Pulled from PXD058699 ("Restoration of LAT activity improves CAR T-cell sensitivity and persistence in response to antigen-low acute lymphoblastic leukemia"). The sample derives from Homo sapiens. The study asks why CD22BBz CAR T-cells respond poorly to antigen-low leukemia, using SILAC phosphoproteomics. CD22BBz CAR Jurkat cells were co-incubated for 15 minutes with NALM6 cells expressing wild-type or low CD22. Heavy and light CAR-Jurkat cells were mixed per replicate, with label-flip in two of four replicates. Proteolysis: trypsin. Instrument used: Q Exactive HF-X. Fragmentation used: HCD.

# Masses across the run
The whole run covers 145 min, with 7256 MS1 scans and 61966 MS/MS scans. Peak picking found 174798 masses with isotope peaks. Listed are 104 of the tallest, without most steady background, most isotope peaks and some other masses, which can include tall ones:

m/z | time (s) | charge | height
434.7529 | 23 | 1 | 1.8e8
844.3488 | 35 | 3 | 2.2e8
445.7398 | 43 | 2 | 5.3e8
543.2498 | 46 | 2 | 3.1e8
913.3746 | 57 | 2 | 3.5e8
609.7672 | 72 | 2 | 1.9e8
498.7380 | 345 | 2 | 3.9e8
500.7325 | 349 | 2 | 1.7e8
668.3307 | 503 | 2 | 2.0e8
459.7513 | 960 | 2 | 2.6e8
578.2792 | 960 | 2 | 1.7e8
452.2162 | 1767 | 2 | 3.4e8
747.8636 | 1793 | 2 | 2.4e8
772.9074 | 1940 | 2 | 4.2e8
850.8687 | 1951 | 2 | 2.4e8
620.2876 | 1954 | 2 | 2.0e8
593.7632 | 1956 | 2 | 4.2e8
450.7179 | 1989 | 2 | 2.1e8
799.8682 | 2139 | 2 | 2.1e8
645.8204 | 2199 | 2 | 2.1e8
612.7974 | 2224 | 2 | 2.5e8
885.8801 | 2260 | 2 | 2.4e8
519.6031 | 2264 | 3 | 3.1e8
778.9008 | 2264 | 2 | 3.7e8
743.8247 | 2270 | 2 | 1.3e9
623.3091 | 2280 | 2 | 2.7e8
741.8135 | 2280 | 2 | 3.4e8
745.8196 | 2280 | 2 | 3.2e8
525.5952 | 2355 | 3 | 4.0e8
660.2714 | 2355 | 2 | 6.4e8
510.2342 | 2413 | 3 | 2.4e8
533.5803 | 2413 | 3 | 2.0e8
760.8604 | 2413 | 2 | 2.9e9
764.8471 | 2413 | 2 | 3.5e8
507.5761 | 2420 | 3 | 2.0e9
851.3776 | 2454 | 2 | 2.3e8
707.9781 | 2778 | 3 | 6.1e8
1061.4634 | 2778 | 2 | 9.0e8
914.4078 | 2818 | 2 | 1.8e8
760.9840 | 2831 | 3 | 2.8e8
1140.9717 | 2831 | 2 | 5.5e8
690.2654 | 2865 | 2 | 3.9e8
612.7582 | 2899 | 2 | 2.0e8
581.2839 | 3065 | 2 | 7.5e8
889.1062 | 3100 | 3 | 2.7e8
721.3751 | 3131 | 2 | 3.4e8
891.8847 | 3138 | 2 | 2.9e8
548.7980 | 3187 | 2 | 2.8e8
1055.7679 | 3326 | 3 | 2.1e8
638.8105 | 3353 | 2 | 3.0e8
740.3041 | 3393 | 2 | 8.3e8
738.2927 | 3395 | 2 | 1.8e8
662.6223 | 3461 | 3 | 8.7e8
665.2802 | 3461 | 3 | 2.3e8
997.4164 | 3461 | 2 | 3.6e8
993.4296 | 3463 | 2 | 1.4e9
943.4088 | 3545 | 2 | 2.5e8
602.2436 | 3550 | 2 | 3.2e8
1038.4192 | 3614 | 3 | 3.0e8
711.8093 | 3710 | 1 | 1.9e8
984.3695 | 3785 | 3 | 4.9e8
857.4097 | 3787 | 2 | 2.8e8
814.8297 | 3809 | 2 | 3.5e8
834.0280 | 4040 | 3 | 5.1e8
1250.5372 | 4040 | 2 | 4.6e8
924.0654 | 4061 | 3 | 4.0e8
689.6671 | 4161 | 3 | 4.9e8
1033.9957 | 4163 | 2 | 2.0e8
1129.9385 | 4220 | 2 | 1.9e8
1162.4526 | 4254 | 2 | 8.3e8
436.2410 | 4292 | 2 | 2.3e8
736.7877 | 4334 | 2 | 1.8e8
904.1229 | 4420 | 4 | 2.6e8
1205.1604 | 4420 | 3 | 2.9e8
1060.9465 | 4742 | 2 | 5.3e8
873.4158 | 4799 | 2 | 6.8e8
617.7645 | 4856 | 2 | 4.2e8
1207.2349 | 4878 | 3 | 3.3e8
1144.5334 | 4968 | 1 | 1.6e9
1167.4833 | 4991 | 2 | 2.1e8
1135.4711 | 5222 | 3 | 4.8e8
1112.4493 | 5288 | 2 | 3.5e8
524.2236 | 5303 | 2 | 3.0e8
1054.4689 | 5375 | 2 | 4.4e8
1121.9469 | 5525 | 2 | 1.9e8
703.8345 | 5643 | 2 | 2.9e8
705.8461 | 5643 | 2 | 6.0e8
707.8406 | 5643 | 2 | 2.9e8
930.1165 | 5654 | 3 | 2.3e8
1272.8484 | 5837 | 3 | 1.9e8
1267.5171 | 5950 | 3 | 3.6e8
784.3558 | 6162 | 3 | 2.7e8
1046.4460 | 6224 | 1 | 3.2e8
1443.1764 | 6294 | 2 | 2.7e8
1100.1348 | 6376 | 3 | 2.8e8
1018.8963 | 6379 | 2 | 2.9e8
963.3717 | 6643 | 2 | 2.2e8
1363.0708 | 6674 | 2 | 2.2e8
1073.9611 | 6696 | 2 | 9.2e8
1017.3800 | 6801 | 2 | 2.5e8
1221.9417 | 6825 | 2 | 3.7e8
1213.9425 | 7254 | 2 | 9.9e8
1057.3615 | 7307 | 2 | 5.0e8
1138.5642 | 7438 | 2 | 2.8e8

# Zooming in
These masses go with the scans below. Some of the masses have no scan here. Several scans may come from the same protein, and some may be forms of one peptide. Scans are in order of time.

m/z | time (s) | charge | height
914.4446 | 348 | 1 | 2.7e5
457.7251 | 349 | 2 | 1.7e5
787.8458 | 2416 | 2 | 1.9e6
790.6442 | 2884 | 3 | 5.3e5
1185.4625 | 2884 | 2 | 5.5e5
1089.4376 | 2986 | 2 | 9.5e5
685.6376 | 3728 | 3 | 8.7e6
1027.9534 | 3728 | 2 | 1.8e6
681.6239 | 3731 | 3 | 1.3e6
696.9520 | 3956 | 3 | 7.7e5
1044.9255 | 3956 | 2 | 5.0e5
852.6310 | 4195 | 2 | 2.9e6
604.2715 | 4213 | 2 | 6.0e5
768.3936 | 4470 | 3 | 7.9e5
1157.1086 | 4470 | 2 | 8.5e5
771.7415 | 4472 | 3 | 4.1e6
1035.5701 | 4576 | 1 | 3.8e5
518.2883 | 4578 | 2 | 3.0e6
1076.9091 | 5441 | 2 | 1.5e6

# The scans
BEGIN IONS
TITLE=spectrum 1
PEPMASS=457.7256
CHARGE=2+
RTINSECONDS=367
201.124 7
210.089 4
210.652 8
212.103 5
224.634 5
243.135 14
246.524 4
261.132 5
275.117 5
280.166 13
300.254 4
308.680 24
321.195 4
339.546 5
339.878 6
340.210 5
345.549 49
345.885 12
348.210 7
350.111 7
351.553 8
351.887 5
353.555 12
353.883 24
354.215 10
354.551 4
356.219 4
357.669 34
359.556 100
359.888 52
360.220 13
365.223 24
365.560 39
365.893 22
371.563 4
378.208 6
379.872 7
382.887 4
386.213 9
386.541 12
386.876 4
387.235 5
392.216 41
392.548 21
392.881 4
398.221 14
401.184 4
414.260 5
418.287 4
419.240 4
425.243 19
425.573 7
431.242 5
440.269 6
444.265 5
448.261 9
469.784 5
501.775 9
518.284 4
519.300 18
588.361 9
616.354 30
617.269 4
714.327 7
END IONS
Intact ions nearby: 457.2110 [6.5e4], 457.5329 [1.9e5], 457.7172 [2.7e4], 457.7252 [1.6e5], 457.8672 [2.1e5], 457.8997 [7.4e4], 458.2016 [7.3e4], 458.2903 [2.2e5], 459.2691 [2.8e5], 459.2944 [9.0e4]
Putative IDs:
- LSPAT(+79.97)PSR(+6.02) | firm
From: ATPase MORC2 (MORC2, Q9Y6X9)
Peak identities: 201.12 -> b_2, 224.63 -> y_4-H3PO4++, 280.17 -> b_3-H2O, 308.68 -> y_6-H3PO4++, 350.11 -> internal-PAT(+79.97), 357.67 -> y_6++, 365.22 -> y_3, 401.18 -> y_7++, 448.26 -> y_4-H3PO4, 519.30 -> y_5-H3PO4, 616.35 -> y_6-H3PO4, 617.27 -> y_5, 714.33 -> y_6

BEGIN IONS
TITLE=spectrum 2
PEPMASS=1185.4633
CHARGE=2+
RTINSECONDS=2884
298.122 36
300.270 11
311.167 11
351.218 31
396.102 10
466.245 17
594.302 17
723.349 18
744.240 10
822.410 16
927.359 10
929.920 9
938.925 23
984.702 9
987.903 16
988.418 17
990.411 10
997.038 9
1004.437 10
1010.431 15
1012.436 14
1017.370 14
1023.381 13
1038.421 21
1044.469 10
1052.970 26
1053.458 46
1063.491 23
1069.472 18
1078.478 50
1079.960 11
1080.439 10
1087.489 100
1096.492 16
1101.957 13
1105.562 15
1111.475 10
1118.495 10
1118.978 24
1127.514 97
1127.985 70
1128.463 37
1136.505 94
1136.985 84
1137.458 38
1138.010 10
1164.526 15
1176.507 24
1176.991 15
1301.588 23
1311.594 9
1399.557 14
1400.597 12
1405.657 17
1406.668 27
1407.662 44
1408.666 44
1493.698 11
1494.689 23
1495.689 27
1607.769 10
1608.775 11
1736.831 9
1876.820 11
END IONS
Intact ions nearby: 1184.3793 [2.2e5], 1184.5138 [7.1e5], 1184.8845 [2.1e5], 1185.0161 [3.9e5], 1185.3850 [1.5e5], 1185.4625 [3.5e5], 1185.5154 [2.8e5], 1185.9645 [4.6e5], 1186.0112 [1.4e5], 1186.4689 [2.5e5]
Putative IDs:
- S(+79.97)PMSTNSSVHTGS(+79.97)DVEQDAEK(+4.03) | good
From: MYND-type zinc finger-containing chromatin reader ZMYND8 (ZMYND8, Q9ULU4)
Peak identities: 298.12 -> b_3-H3PO4, 351.22 -> y_3, 396.10 -> b_3, 466.25 -> y_4, 594.30 -> y_5, 723.35 -> y_6, 822.41 -> y_7, 938.93 -> y_18-H3PO4++, 987.90 -> y_18++, 1004.44 -> y_19-H3PO4++, 1010.43 -> b_10-H3PO4, 1052.97 -> y_20-H3PO4++, 1063.49 -> y_10-H3PO4, 1101.96 -> y_20++, 1111.48 -> b_11-H3PO4, 1164.53 -> y_11-H3PO4, 1301.59 -> y_12-H3PO4, 1399.56 -> y_12, 1876.82 -> y_18-H3PO4

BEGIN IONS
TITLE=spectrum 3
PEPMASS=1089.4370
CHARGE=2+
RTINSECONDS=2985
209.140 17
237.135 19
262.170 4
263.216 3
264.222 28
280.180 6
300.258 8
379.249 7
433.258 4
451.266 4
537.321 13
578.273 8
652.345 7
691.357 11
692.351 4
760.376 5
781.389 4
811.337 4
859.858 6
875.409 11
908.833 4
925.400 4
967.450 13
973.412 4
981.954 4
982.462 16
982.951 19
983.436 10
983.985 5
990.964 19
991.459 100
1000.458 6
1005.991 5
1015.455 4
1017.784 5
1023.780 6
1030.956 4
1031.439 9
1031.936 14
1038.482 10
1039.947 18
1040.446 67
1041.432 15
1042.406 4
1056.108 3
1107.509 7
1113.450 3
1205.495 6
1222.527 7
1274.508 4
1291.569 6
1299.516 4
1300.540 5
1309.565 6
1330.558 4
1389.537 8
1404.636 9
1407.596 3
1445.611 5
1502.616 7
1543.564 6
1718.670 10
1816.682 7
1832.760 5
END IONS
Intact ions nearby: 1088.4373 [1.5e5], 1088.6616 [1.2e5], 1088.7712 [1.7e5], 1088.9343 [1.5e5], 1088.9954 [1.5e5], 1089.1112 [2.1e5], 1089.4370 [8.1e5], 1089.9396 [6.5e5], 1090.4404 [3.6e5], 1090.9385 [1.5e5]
Putative IDs:
- K(+4.03)DSNELS(+79.97)DS(+79.97)AGEEDSADLK(+4.03) | firm
From: ATPase MORC2 (MORC2, Q9Y6X9)
Peak identities: 264.22 -> y_2, 379.25 -> y_3, 433.26 -> y_4-NH3, 537.32 -> y_5, 578.27 -> b_5, 652.35 -> y_6, 691.36 -> b_6, 760.38 -> b_7-H3PO4, 781.39 -> y_7, 875.41 -> b_8-H3PO4, 908.83 -> b_17-H3PO4++, 967.45 -> y_9, 1038.48 -> y_10, 1040.45 -> p-H3PO4++, 1042.41 -> b_9-H3PO4, 1107.51 -> y_11-H3PO4, 1113.45 -> b_10-H3PO4, 1205.50 -> y_11, 1222.53 -> y_12-H3PO4, 1299.52 -> b_12-H3PO4, 1389.54 -> y_13-H3PO4, 1502.62 -> y_14-H3PO4, 1543.56 -> b_14-H3PO4, 1816.68 -> b_17-H3PO4

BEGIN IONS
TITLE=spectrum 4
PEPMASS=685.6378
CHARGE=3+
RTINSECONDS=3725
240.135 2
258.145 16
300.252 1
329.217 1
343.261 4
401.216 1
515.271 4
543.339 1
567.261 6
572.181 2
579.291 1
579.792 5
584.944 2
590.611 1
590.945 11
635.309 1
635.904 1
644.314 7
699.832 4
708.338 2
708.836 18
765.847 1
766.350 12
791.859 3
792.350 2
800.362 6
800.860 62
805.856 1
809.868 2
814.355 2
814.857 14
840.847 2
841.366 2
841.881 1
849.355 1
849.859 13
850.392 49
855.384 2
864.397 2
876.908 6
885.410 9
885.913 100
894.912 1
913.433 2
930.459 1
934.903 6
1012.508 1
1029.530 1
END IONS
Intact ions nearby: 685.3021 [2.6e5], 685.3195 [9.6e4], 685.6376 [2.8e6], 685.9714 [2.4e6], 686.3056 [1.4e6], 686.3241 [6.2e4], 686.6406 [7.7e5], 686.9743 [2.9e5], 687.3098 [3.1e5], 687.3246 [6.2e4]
Putative IDs:
- SVAVS(+79.97)DEEEVEEEAER(+6.02)R(+6.02) | firm
From: ATPase MORC2 (MORC2, Q9Y6X9)
Peak identities: 240.14 -> b_3-H2O, 258.15 -> b_3, 343.26 -> y_2, 401.22 -> y_6++, 515.27 -> y_8++, 543.34 -> y_4, 579.79 -> y_9++, 635.31 -> y_10-H2O++, 644.31 -> y_10++, 699.83 -> y_11-H2O++, 708.84 -> y_11++, 766.35 -> y_12++, 800.86 -> y_13-H3PO4++, 840.85 -> y_13-H2O++, 849.86 -> y_13++, 850.39 -> y_14-H3PO4++, 885.91 -> y_15-H3PO4++, 913.43 -> y_7-NH3, 930.46 -> y_7, 934.90 -> y_15++, 1012.51 -> y_8-NH3, 1029.53 -> y_8

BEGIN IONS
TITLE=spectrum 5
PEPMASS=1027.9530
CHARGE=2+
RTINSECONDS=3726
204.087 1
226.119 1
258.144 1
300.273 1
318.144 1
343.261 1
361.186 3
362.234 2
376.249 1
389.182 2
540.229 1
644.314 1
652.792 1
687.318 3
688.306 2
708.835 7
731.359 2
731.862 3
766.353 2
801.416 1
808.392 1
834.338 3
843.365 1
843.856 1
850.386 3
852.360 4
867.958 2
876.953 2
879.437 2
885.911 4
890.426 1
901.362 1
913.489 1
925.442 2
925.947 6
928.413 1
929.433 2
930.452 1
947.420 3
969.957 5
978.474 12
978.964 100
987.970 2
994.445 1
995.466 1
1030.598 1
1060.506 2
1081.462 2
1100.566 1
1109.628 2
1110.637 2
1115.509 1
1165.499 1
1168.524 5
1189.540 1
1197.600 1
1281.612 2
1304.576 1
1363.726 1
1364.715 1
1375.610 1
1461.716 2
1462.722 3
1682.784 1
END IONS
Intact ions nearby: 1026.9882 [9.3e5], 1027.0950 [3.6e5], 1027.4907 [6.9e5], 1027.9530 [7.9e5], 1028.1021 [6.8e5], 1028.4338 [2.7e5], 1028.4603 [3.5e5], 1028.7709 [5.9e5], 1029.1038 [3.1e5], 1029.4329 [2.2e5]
Same neutral mass as scan 4, in a different charge state and at about the same time. The peaks in common include scan 4's b_3, y_2, y_7, y_10++, y_11++ and y_12++.
Putative IDs:
- SVAVS(+79.97)DEEEVEEEAER(+6.02)R(+6.02) | fair
From: ATPase MORC2 (MORC2, Q9Y6X9), if the peptide is right
Peak identities: 258.14 -> b_3, 343.26 -> y_2, 644.31 -> y_10++, 708.84 -> y_11++, 766.35 -> y_12++, 801.42 -> y_6, 850.39 -> y_14-H3PO4++, 885.91 -> y_15-H3PO4++, 930.45 -> y_7, 978.96 -> p-H3PO4++

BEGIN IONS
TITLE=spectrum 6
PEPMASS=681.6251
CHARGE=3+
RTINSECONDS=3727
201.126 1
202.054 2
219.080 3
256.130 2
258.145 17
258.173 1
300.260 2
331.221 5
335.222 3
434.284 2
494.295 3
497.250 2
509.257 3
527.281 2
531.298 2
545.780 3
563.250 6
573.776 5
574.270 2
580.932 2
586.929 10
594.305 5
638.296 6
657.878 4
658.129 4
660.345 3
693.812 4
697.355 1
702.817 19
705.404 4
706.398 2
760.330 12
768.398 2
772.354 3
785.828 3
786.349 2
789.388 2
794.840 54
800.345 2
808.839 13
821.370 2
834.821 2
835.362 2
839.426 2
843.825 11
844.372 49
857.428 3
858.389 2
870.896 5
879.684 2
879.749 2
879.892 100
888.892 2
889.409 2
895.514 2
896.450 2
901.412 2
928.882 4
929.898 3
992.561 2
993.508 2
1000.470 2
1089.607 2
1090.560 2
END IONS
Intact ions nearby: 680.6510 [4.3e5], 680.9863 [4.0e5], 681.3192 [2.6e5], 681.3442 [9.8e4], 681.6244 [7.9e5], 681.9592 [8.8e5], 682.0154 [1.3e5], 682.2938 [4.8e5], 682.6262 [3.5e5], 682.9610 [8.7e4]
Against scan 4, this peptide measures about 12.04 Da lighter. Shared peaks include that scan's b_3. Moved by the same mass, divided by the ion's charge: scan 4's y_2 to 331.22, y_4 to 531.30, y_8++ to 509.26, y_9++ to 573.78, y_10++ to 638.30.
Putative IDs:
- SVAVS(+79.97)DEEEVEEEAERR | firm
From: ATPase MORC2 (MORC2, Q9Y6X9)
Peak identities: 258.15 -> b_3, 331.22 -> y_2, 509.26 -> y_8++, 531.30 -> y_4, 573.78 -> y_9++, 638.30 -> y_10++, 660.35 -> y_5, 693.81 -> y_11-H2O++, 702.82 -> y_11++, 760.33 -> y_12++, 772.35 -> y_6-NH3, 789.39 -> y_6, 794.84 -> y_13-H3PO4++, 834.82 -> y_13-H2O++, 843.83 -> y_13++, 844.37 -> y_14-H3PO4++, 879.89 -> y_15-H3PO4++, 901.41 -> y_7-NH3, 928.88 -> y_15++, 1000.47 -> y_8-NH3

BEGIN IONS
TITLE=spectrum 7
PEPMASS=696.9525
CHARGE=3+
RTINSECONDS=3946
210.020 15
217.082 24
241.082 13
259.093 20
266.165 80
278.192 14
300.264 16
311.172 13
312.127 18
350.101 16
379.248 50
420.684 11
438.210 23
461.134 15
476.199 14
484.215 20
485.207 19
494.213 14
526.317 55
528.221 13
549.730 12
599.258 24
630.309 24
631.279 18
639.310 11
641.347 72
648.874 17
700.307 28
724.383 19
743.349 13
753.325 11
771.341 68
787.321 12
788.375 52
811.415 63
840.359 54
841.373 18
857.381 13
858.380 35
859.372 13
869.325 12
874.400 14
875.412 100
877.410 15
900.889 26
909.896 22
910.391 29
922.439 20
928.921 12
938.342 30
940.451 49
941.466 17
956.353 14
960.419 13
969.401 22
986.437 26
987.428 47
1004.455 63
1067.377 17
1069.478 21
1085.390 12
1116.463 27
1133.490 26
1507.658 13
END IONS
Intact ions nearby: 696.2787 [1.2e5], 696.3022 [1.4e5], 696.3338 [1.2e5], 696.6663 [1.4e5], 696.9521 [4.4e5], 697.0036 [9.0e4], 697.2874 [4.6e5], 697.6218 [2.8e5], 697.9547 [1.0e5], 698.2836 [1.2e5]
Putative IDs:
- ATSSHFS(+79.97)ASEESM(+15.99)DFLDK(+4.03) | good
From: MYND-type zinc finger-containing chromatin reader ZMYND8 (ZMYND8, Q9ULU4)
Peak identities: 217.08 -> internal-SE, 241.08 -> internal-EE-H2O, 259.09 -> internal-EE, 266.17 -> y_2, 350.10 -> internal-SM(+15.99)D, 379.25 -> y_3, 438.21 -> y_7++, 484.22 -> b_5, 494.21 -> b_10-H3PO4++, 526.32 -> y_4, 631.28 -> b_6, 641.35 -> y_5, 700.31 -> b_7-H3PO4, 724.38 -> y_6-CH4SO, 771.34 -> b_8-H3PO4, 788.38 -> y_6, 811.42 -> y_7-CH4SO, 858.38 -> b_9-H3PO4, 869.33 -> b_8, 875.41 -> y_7, 909.90 -> y_16-H3PO4++, 910.39 -> y_16-H3PO4++ 13C, 938.34 -> b_9-H2O, 940.45 -> y_8-CH4SO, 956.35 -> b_9, 960.42 -> y_17-H3PO4++, 986.44 -> y_8-H2O, 987.43 -> b_10-H3PO4, 1004.46 -> y_8, 1067.38 -> b_10-H2O, 1085.39 -> b_10, 1116.46 -> b_11-H3PO4, 1133.49 -> y_9, 1507.66 -> y_13-H3PO4

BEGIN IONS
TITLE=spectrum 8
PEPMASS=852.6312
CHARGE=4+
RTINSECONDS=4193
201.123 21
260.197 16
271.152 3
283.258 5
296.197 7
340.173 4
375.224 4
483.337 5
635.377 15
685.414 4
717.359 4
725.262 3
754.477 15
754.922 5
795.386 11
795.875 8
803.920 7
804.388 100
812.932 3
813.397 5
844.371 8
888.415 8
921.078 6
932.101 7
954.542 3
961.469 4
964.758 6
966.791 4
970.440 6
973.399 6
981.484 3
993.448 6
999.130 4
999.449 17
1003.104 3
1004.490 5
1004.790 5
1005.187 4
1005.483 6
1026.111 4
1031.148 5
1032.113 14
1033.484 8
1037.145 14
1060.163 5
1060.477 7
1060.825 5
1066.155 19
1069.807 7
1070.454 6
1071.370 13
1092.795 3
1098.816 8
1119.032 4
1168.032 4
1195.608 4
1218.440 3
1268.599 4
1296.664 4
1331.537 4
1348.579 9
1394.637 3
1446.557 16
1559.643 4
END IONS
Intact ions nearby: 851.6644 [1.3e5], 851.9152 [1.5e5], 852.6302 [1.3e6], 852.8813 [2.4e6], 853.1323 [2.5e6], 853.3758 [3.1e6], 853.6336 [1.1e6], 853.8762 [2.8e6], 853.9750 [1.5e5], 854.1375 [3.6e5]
Putative IDs:
- ISLSDMPR(+6.02)S(+79.97)PMSTNSSVHTGS(+79.97)DVEQDAEK(+4.03)K(+4.03) | tentative
- ISLS(+79.97)DMPR(+6.02)SPMSTNSSVHTGS(+79.97)DVEQDAEK(+4.03)K(+4.03) | speculative
- ISLSDMPR(+6.02)S(+79.97)PMSTNSSVHT(+79.97)GSDVEQDAEK(+4.03)K(+4.03) | speculative
- ISLSDMPR(+6.02)SPMS(+79.97)TNSSVHTGS(+79.97)DVEQDAEK(+4.03)K(+4.03) | speculative
The fragments leave the site open.
From: MYND-type zinc finger-containing chromatin reader ZMYND8 (ZMYND8, Q9ULU4), if the peptide is right
Peak identities (first sequence): 201.12 -> b_2, 283.26 -> y_2, 296.20 -> b_3-H2O, 483.34 -> y_4, 717.36 -> y_13-H3PO4++, 921.08 -> y_24+++, 954.54 -> y_8, 961.47 -> y_18-H3PO4++, 964.76 -> y_25+++, 1003.10 -> y_26+++, 1032.11 -> y_27+++, 1069.81 -> y_28+++, 1098.82 -> y_29+++, 1119.03 -> y_21-H3PO4++, 1168.03 -> y_21++, 1195.61 -> y_11-H3PO4, 1296.66 -> y_12-H3PO4, 1394.64 -> y_12

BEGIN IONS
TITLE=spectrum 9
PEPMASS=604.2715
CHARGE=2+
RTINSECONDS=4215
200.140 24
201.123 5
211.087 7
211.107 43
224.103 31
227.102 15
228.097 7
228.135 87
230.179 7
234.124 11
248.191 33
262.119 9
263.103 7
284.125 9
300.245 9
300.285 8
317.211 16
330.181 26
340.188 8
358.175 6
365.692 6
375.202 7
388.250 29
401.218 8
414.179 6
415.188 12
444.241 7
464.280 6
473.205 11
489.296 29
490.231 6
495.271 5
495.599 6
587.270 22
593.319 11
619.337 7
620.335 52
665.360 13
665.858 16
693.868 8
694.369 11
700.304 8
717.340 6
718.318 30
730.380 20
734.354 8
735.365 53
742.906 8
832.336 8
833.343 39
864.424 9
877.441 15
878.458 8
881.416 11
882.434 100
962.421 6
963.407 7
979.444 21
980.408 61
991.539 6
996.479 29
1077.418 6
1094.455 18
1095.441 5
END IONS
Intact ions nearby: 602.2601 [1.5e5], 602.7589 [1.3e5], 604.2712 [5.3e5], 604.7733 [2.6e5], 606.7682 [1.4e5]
Putative IDs:
- LNFDMTAS(+79.97)PK(+4.03) | firm
From: MYND-type zinc finger-containing chromatin reader ZMYND8 (ZMYND8, Q9ULU4)
Peak identities: 200.14 -> a_2, 211.11 -> b_2-NH3, 228.14 -> b_2, 230.18 -> y_2-H2O, 234.12 -> internal-NF-CO, 248.19 -> y_2, 262.12 -> internal-NF, 263.10 -> internal-FD, 317.21 -> y_3-H3PO4, 358.18 -> b_3-NH3, 375.20 -> b_3, 388.25 -> y_4-H3PO4, 415.19 -> y_3, 473.21 -> b_4-NH3, 489.30 -> y_5-H3PO4, 490.23 -> b_4, 587.27 -> y_5, 620.34 -> y_6-H3PO4, 700.30 -> y_6-H2O, 718.32 -> y_6, 735.37 -> y_7-H3PO4, 833.34 -> y_7, 882.43 -> y_8-H3PO4, 980.41 -> y_8, 996.48 -> y_9-H3PO4, 1077.42 -> y_9-NH3, 1094.46 -> y_9

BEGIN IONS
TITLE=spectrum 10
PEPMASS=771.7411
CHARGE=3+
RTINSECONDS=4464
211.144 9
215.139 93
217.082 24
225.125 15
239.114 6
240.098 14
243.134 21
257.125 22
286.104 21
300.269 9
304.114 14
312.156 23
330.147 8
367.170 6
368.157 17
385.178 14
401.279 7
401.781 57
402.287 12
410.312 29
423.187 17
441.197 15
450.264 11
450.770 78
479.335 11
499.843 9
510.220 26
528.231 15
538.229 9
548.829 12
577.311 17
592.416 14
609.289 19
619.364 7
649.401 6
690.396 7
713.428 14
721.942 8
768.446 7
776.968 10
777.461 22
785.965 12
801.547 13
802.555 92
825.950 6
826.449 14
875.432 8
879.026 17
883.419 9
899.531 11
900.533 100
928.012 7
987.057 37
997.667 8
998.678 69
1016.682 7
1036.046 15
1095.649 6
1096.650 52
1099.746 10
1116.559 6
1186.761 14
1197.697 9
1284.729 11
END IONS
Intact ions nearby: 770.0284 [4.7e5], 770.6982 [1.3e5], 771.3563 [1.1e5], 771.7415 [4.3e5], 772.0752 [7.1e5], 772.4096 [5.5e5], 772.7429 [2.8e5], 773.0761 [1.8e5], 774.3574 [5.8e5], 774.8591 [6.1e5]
Putative IDs:
- ELSESVQQQSTPVPLIS(+79.97)PK(+4.03)R(+6.02) | firm
From: MYND-type zinc finger-containing chromatin reader ZMYND8 (ZMYND8, Q9ULU4)
Peak identities: 211.14 -> internal-PL, 215.14 -> a_2, 217.08 -> internal-SE, 225.13 -> b_2-H2O, 243.13 -> b_2, 257.13 -> internal-QQ, 286.10 -> internal-SES-H2O, 304.11 -> internal-SES, 312.16 -> b_3-H2O, 401.78 -> y_7-H3PO4++, 410.31 -> y_3, 441.20 -> b_4-H2O, 450.77 -> y_7++, 479.34 -> y_4-H3PO4, 499.84 -> y_9-H3PO4++, 528.23 -> b_5-H2O, 548.83 -> y_9++, 577.31 -> y_4, 592.42 -> y_5-H3PO4, 690.40 -> y_5, 721.94 -> y_13-H3PO4++, 785.97 -> y_14-H3PO4++, 802.56 -> y_7-H3PO4, 825.95 -> y_14-H2O++, 826.45 -> y_14-NH3++, 879.03 -> y_16-H3PO4++, 883.42 -> b_8-H2O, 900.53 -> y_7, 928.01 -> y_16++, 987.06 -> y_18-H3PO4++, 998.68 -> y_9-H3PO4, 1036.05 -> y_18++, 1096.65 -> y_9, 1186.76 -> y_11-H3PO4, 1197.70 -> y_10, 1284.73 -> y_11

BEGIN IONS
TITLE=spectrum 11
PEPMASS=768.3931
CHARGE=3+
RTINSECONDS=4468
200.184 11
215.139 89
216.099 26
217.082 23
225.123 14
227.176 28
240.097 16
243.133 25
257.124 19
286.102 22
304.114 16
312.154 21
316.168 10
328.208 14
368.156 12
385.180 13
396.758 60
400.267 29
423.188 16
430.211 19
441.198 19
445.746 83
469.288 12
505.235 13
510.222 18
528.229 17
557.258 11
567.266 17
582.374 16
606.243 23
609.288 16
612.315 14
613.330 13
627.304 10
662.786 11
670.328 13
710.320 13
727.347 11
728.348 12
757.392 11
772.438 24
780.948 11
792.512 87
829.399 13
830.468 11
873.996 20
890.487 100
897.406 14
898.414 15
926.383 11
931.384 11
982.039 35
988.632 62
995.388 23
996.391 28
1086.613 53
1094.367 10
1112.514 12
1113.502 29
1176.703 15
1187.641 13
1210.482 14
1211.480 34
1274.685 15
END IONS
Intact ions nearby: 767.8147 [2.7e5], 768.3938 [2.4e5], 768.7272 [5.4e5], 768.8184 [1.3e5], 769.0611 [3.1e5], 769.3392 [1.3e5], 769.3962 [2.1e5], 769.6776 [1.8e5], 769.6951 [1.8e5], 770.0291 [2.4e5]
Against scan 10, this peptide measures about 10.04 Da lighter. Recurring here: that scan's b_2. Moved by the same mass, divided by the ion's charge: that scan's y_3 to 400.27, y_4 to 567.27, y_7 to 890.49, y_7++ to 445.75, y_9 to 1086.61.
Putative IDs:
- ELSESVQQQSTPVPLIS(+79.97)PKR | firm
From: MYND-type zinc finger-containing chromatin reader ZMYND8 (ZMYND8, Q9ULU4)
Peak identities: 215.14 -> a_2, 216.10 -> internal-QS, 217.08 -> internal-SE, 225.12 -> b_2-H2O, 227.18 -> internal-LI, 243.13 -> b_2, 257.12 -> internal-QQ, 286.10 -> internal-SES-H2O, 304.11 -> internal-SES, 312.15 -> b_3-H2O, 385.18 -> internal-QQQ, 396.76 -> y_7-H3PO4++, 400.27 -> y_3, 441.20 -> b_4-H2O, 445.75 -> y_7++, 469.29 -> y_4-H3PO4, 528.23 -> b_5-H2O, 567.27 -> y_4, 582.37 -> y_5-H3PO4, 627.30 -> b_6-H2O, 757.39 -> y_13-NH3++, 780.95 -> y_14-H3PO4++, 792.51 -> y_7-H3PO4, 874.00 -> y_16-H3PO4++, 890.49 -> y_7, 982.04 -> y_18-H3PO4++, 988.63 -> y_9-H3PO4, 1086.61 -> y_9, 1176.70 -> y_11-H3PO4, 1274.69 -> y_11

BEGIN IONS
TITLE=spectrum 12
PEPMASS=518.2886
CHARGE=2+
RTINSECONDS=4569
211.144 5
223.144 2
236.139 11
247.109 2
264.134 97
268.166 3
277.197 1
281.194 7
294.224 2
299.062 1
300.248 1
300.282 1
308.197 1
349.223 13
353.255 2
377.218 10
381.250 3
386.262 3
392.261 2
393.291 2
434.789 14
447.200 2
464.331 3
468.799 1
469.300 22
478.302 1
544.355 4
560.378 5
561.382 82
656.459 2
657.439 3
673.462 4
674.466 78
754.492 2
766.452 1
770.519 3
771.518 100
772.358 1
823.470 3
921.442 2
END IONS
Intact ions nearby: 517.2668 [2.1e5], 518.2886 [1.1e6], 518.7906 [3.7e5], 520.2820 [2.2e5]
Putative IDs:
- S(+79.97)PPLPAVIR(+6.02) | firm
From: ATPase MORC2 (MORC2, Q9Y6X9)
Peak identities: 211.14 -> internal-PL, 264.13 -> b_3-H3PO4, 268.17 -> internal-PAV, 277.20 -> y_2-NH3, 281.19 -> y_5++, 294.22 -> y_2, 308.20 -> internal-PPL, 377.22 -> b_4-H3PO4, 381.25 -> internal-LPAV, 386.26 -> y_7++, 393.29 -> y_3, 434.79 -> y_8++, 464.33 -> y_4, 469.30 -> p-H3PO4++, 478.30 -> internal-PLPAV, 544.36 -> y_5-NH3, 561.38 -> y_5, 657.44 -> y_6-NH3, 674.47 -> y_6, 754.49 -> y_7-NH3, 771.52 -> y_7

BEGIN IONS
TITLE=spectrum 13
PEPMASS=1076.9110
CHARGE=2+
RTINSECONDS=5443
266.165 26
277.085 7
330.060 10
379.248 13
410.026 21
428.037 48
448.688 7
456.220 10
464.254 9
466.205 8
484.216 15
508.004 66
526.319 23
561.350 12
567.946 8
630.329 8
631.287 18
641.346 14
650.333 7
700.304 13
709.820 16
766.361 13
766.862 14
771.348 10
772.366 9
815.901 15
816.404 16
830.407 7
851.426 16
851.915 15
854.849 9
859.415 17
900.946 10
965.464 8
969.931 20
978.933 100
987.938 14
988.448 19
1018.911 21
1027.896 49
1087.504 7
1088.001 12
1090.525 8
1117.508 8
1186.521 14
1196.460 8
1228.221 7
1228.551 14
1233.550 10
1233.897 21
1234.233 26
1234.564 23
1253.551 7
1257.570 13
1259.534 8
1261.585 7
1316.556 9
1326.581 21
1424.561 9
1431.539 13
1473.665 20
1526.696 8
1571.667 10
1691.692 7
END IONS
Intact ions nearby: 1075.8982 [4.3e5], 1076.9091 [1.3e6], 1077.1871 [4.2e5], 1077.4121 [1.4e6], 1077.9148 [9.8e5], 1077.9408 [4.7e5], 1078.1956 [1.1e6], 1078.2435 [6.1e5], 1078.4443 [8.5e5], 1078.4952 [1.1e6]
Against scan 7, this peptide measures about 63.97 Da heavier. The peaks in common include that scan's b_5, b_6, y_2, y_3, y_4 and y_5.
Putative IDs:
- ATSSHFS(+79.97)AS(+79.97)EESMDFLDK(+4.03) | firm
From: MYND-type zinc finger-containing chromatin reader ZMYND8 (ZMYND8, Q9ULU4)
Peak identities: 266.17 -> y_2, 379.25 -> y_3, 456.22 -> a_5, 466.21 -> b_5-H2O, 484.22 -> b_5, 526.32 -> y_4, 631.29 -> b_6, 641.35 -> y_5, 700.30 -> b_7-H3PO4, 771.35 -> b_8-H3PO4, 854.85 -> y_14-H3PO4++, 859.42 -> y_7, 988.45 -> y_8, 1117.51 -> y_9, 1186.52 -> y_10-H3PO4, 1257.57 -> y_11-H3PO4, 1424.56 -> y_12-H3PO4

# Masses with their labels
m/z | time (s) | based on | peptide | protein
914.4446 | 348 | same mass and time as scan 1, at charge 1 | LSPAT(+79.97)PSR(+6.02) | MORC2
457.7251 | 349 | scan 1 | LSPAT(+79.97)PSR(+6.02) | MORC2
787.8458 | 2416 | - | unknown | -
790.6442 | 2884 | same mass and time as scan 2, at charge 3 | S(+79.97)PMSTNSSVHTGS(+79.97)DVEQDAEK(+4.03) | ZMYND8
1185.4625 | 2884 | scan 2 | S(+79.97)PMSTNSSVHTGS(+79.97)DVEQDAEK(+4.03) | ZMYND8
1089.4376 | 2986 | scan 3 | K(+4.03)DSNELS(+79.97)DS(+79.97)AGEEDSADLK(+4.03) | MORC2
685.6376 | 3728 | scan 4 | SVAVS(+79.97)DEEEVEEEAER(+6.02)R(+6.02) | MORC2
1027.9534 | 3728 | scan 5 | SVAVS(+79.97)DEEEVEEEAER(+6.02)R(+6.02) (uncertain) | MORC2, if the peptide is right
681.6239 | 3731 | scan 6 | SVAVS(+79.97)DEEEVEEEAERR | MORC2
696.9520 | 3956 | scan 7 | ATSSHFS(+79.97)ASEESM(+15.99)DFLDK(+4.03) | ZMYND8
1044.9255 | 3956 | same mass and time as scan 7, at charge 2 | ATSSHFS(+79.97)ASEESM(+15.99)DFLDK(+4.03) | ZMYND8
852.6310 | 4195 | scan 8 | ISLSDMPR(+6.02)S(+79.97)PMSTNSSVHTGS(+79.97)DVEQDAEK(+4.03)K(+4.03) (uncertain) | ZMYND8, if the peptide is right
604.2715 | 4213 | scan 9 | LNFDMTAS(+79.97)PK(+4.03) | ZMYND8
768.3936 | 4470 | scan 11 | ELSESVQQQSTPVPLIS(+79.97)PKR | ZMYND8
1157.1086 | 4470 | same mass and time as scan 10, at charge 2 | ELSESVQQQSTPVPLIS(+79.97)PK(+4.03)R(+6.02) | ZMYND8
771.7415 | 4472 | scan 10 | ELSESVQQQSTPVPLIS(+79.97)PK(+4.03)R(+6.02) | ZMYND8
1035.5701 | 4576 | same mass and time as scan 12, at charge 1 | S(+79.97)PPLPAVIR(+6.02) | MORC2
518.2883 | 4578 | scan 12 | S(+79.97)PPLPAVIR(+6.02) | MORC2
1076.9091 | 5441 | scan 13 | ATSSHFS(+79.97)AS(+79.97)EESMDFLDK(+4.03) | ZMYND8

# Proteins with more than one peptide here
- Scans 1, 3, 4, 6 and 12: 4 peptides of ATPase MORC2 (MORC2, Q9Y6X9). These scans cover residues 615-623, 729-736, 739-755 and 771-789 of its 1032 residues. Scan 5 may belong here too.
- Scans 2, 7, 9, 10, 11 and 13: 4 peptides of MYND-type zinc finger-containing chromatin reader ZMYND8 (ZMYND8, Q9ULU4). These scans cover residues 399-408, 432-452, 454-471 and 531-550 of its 1186 residues. Scan 8 may belong here too.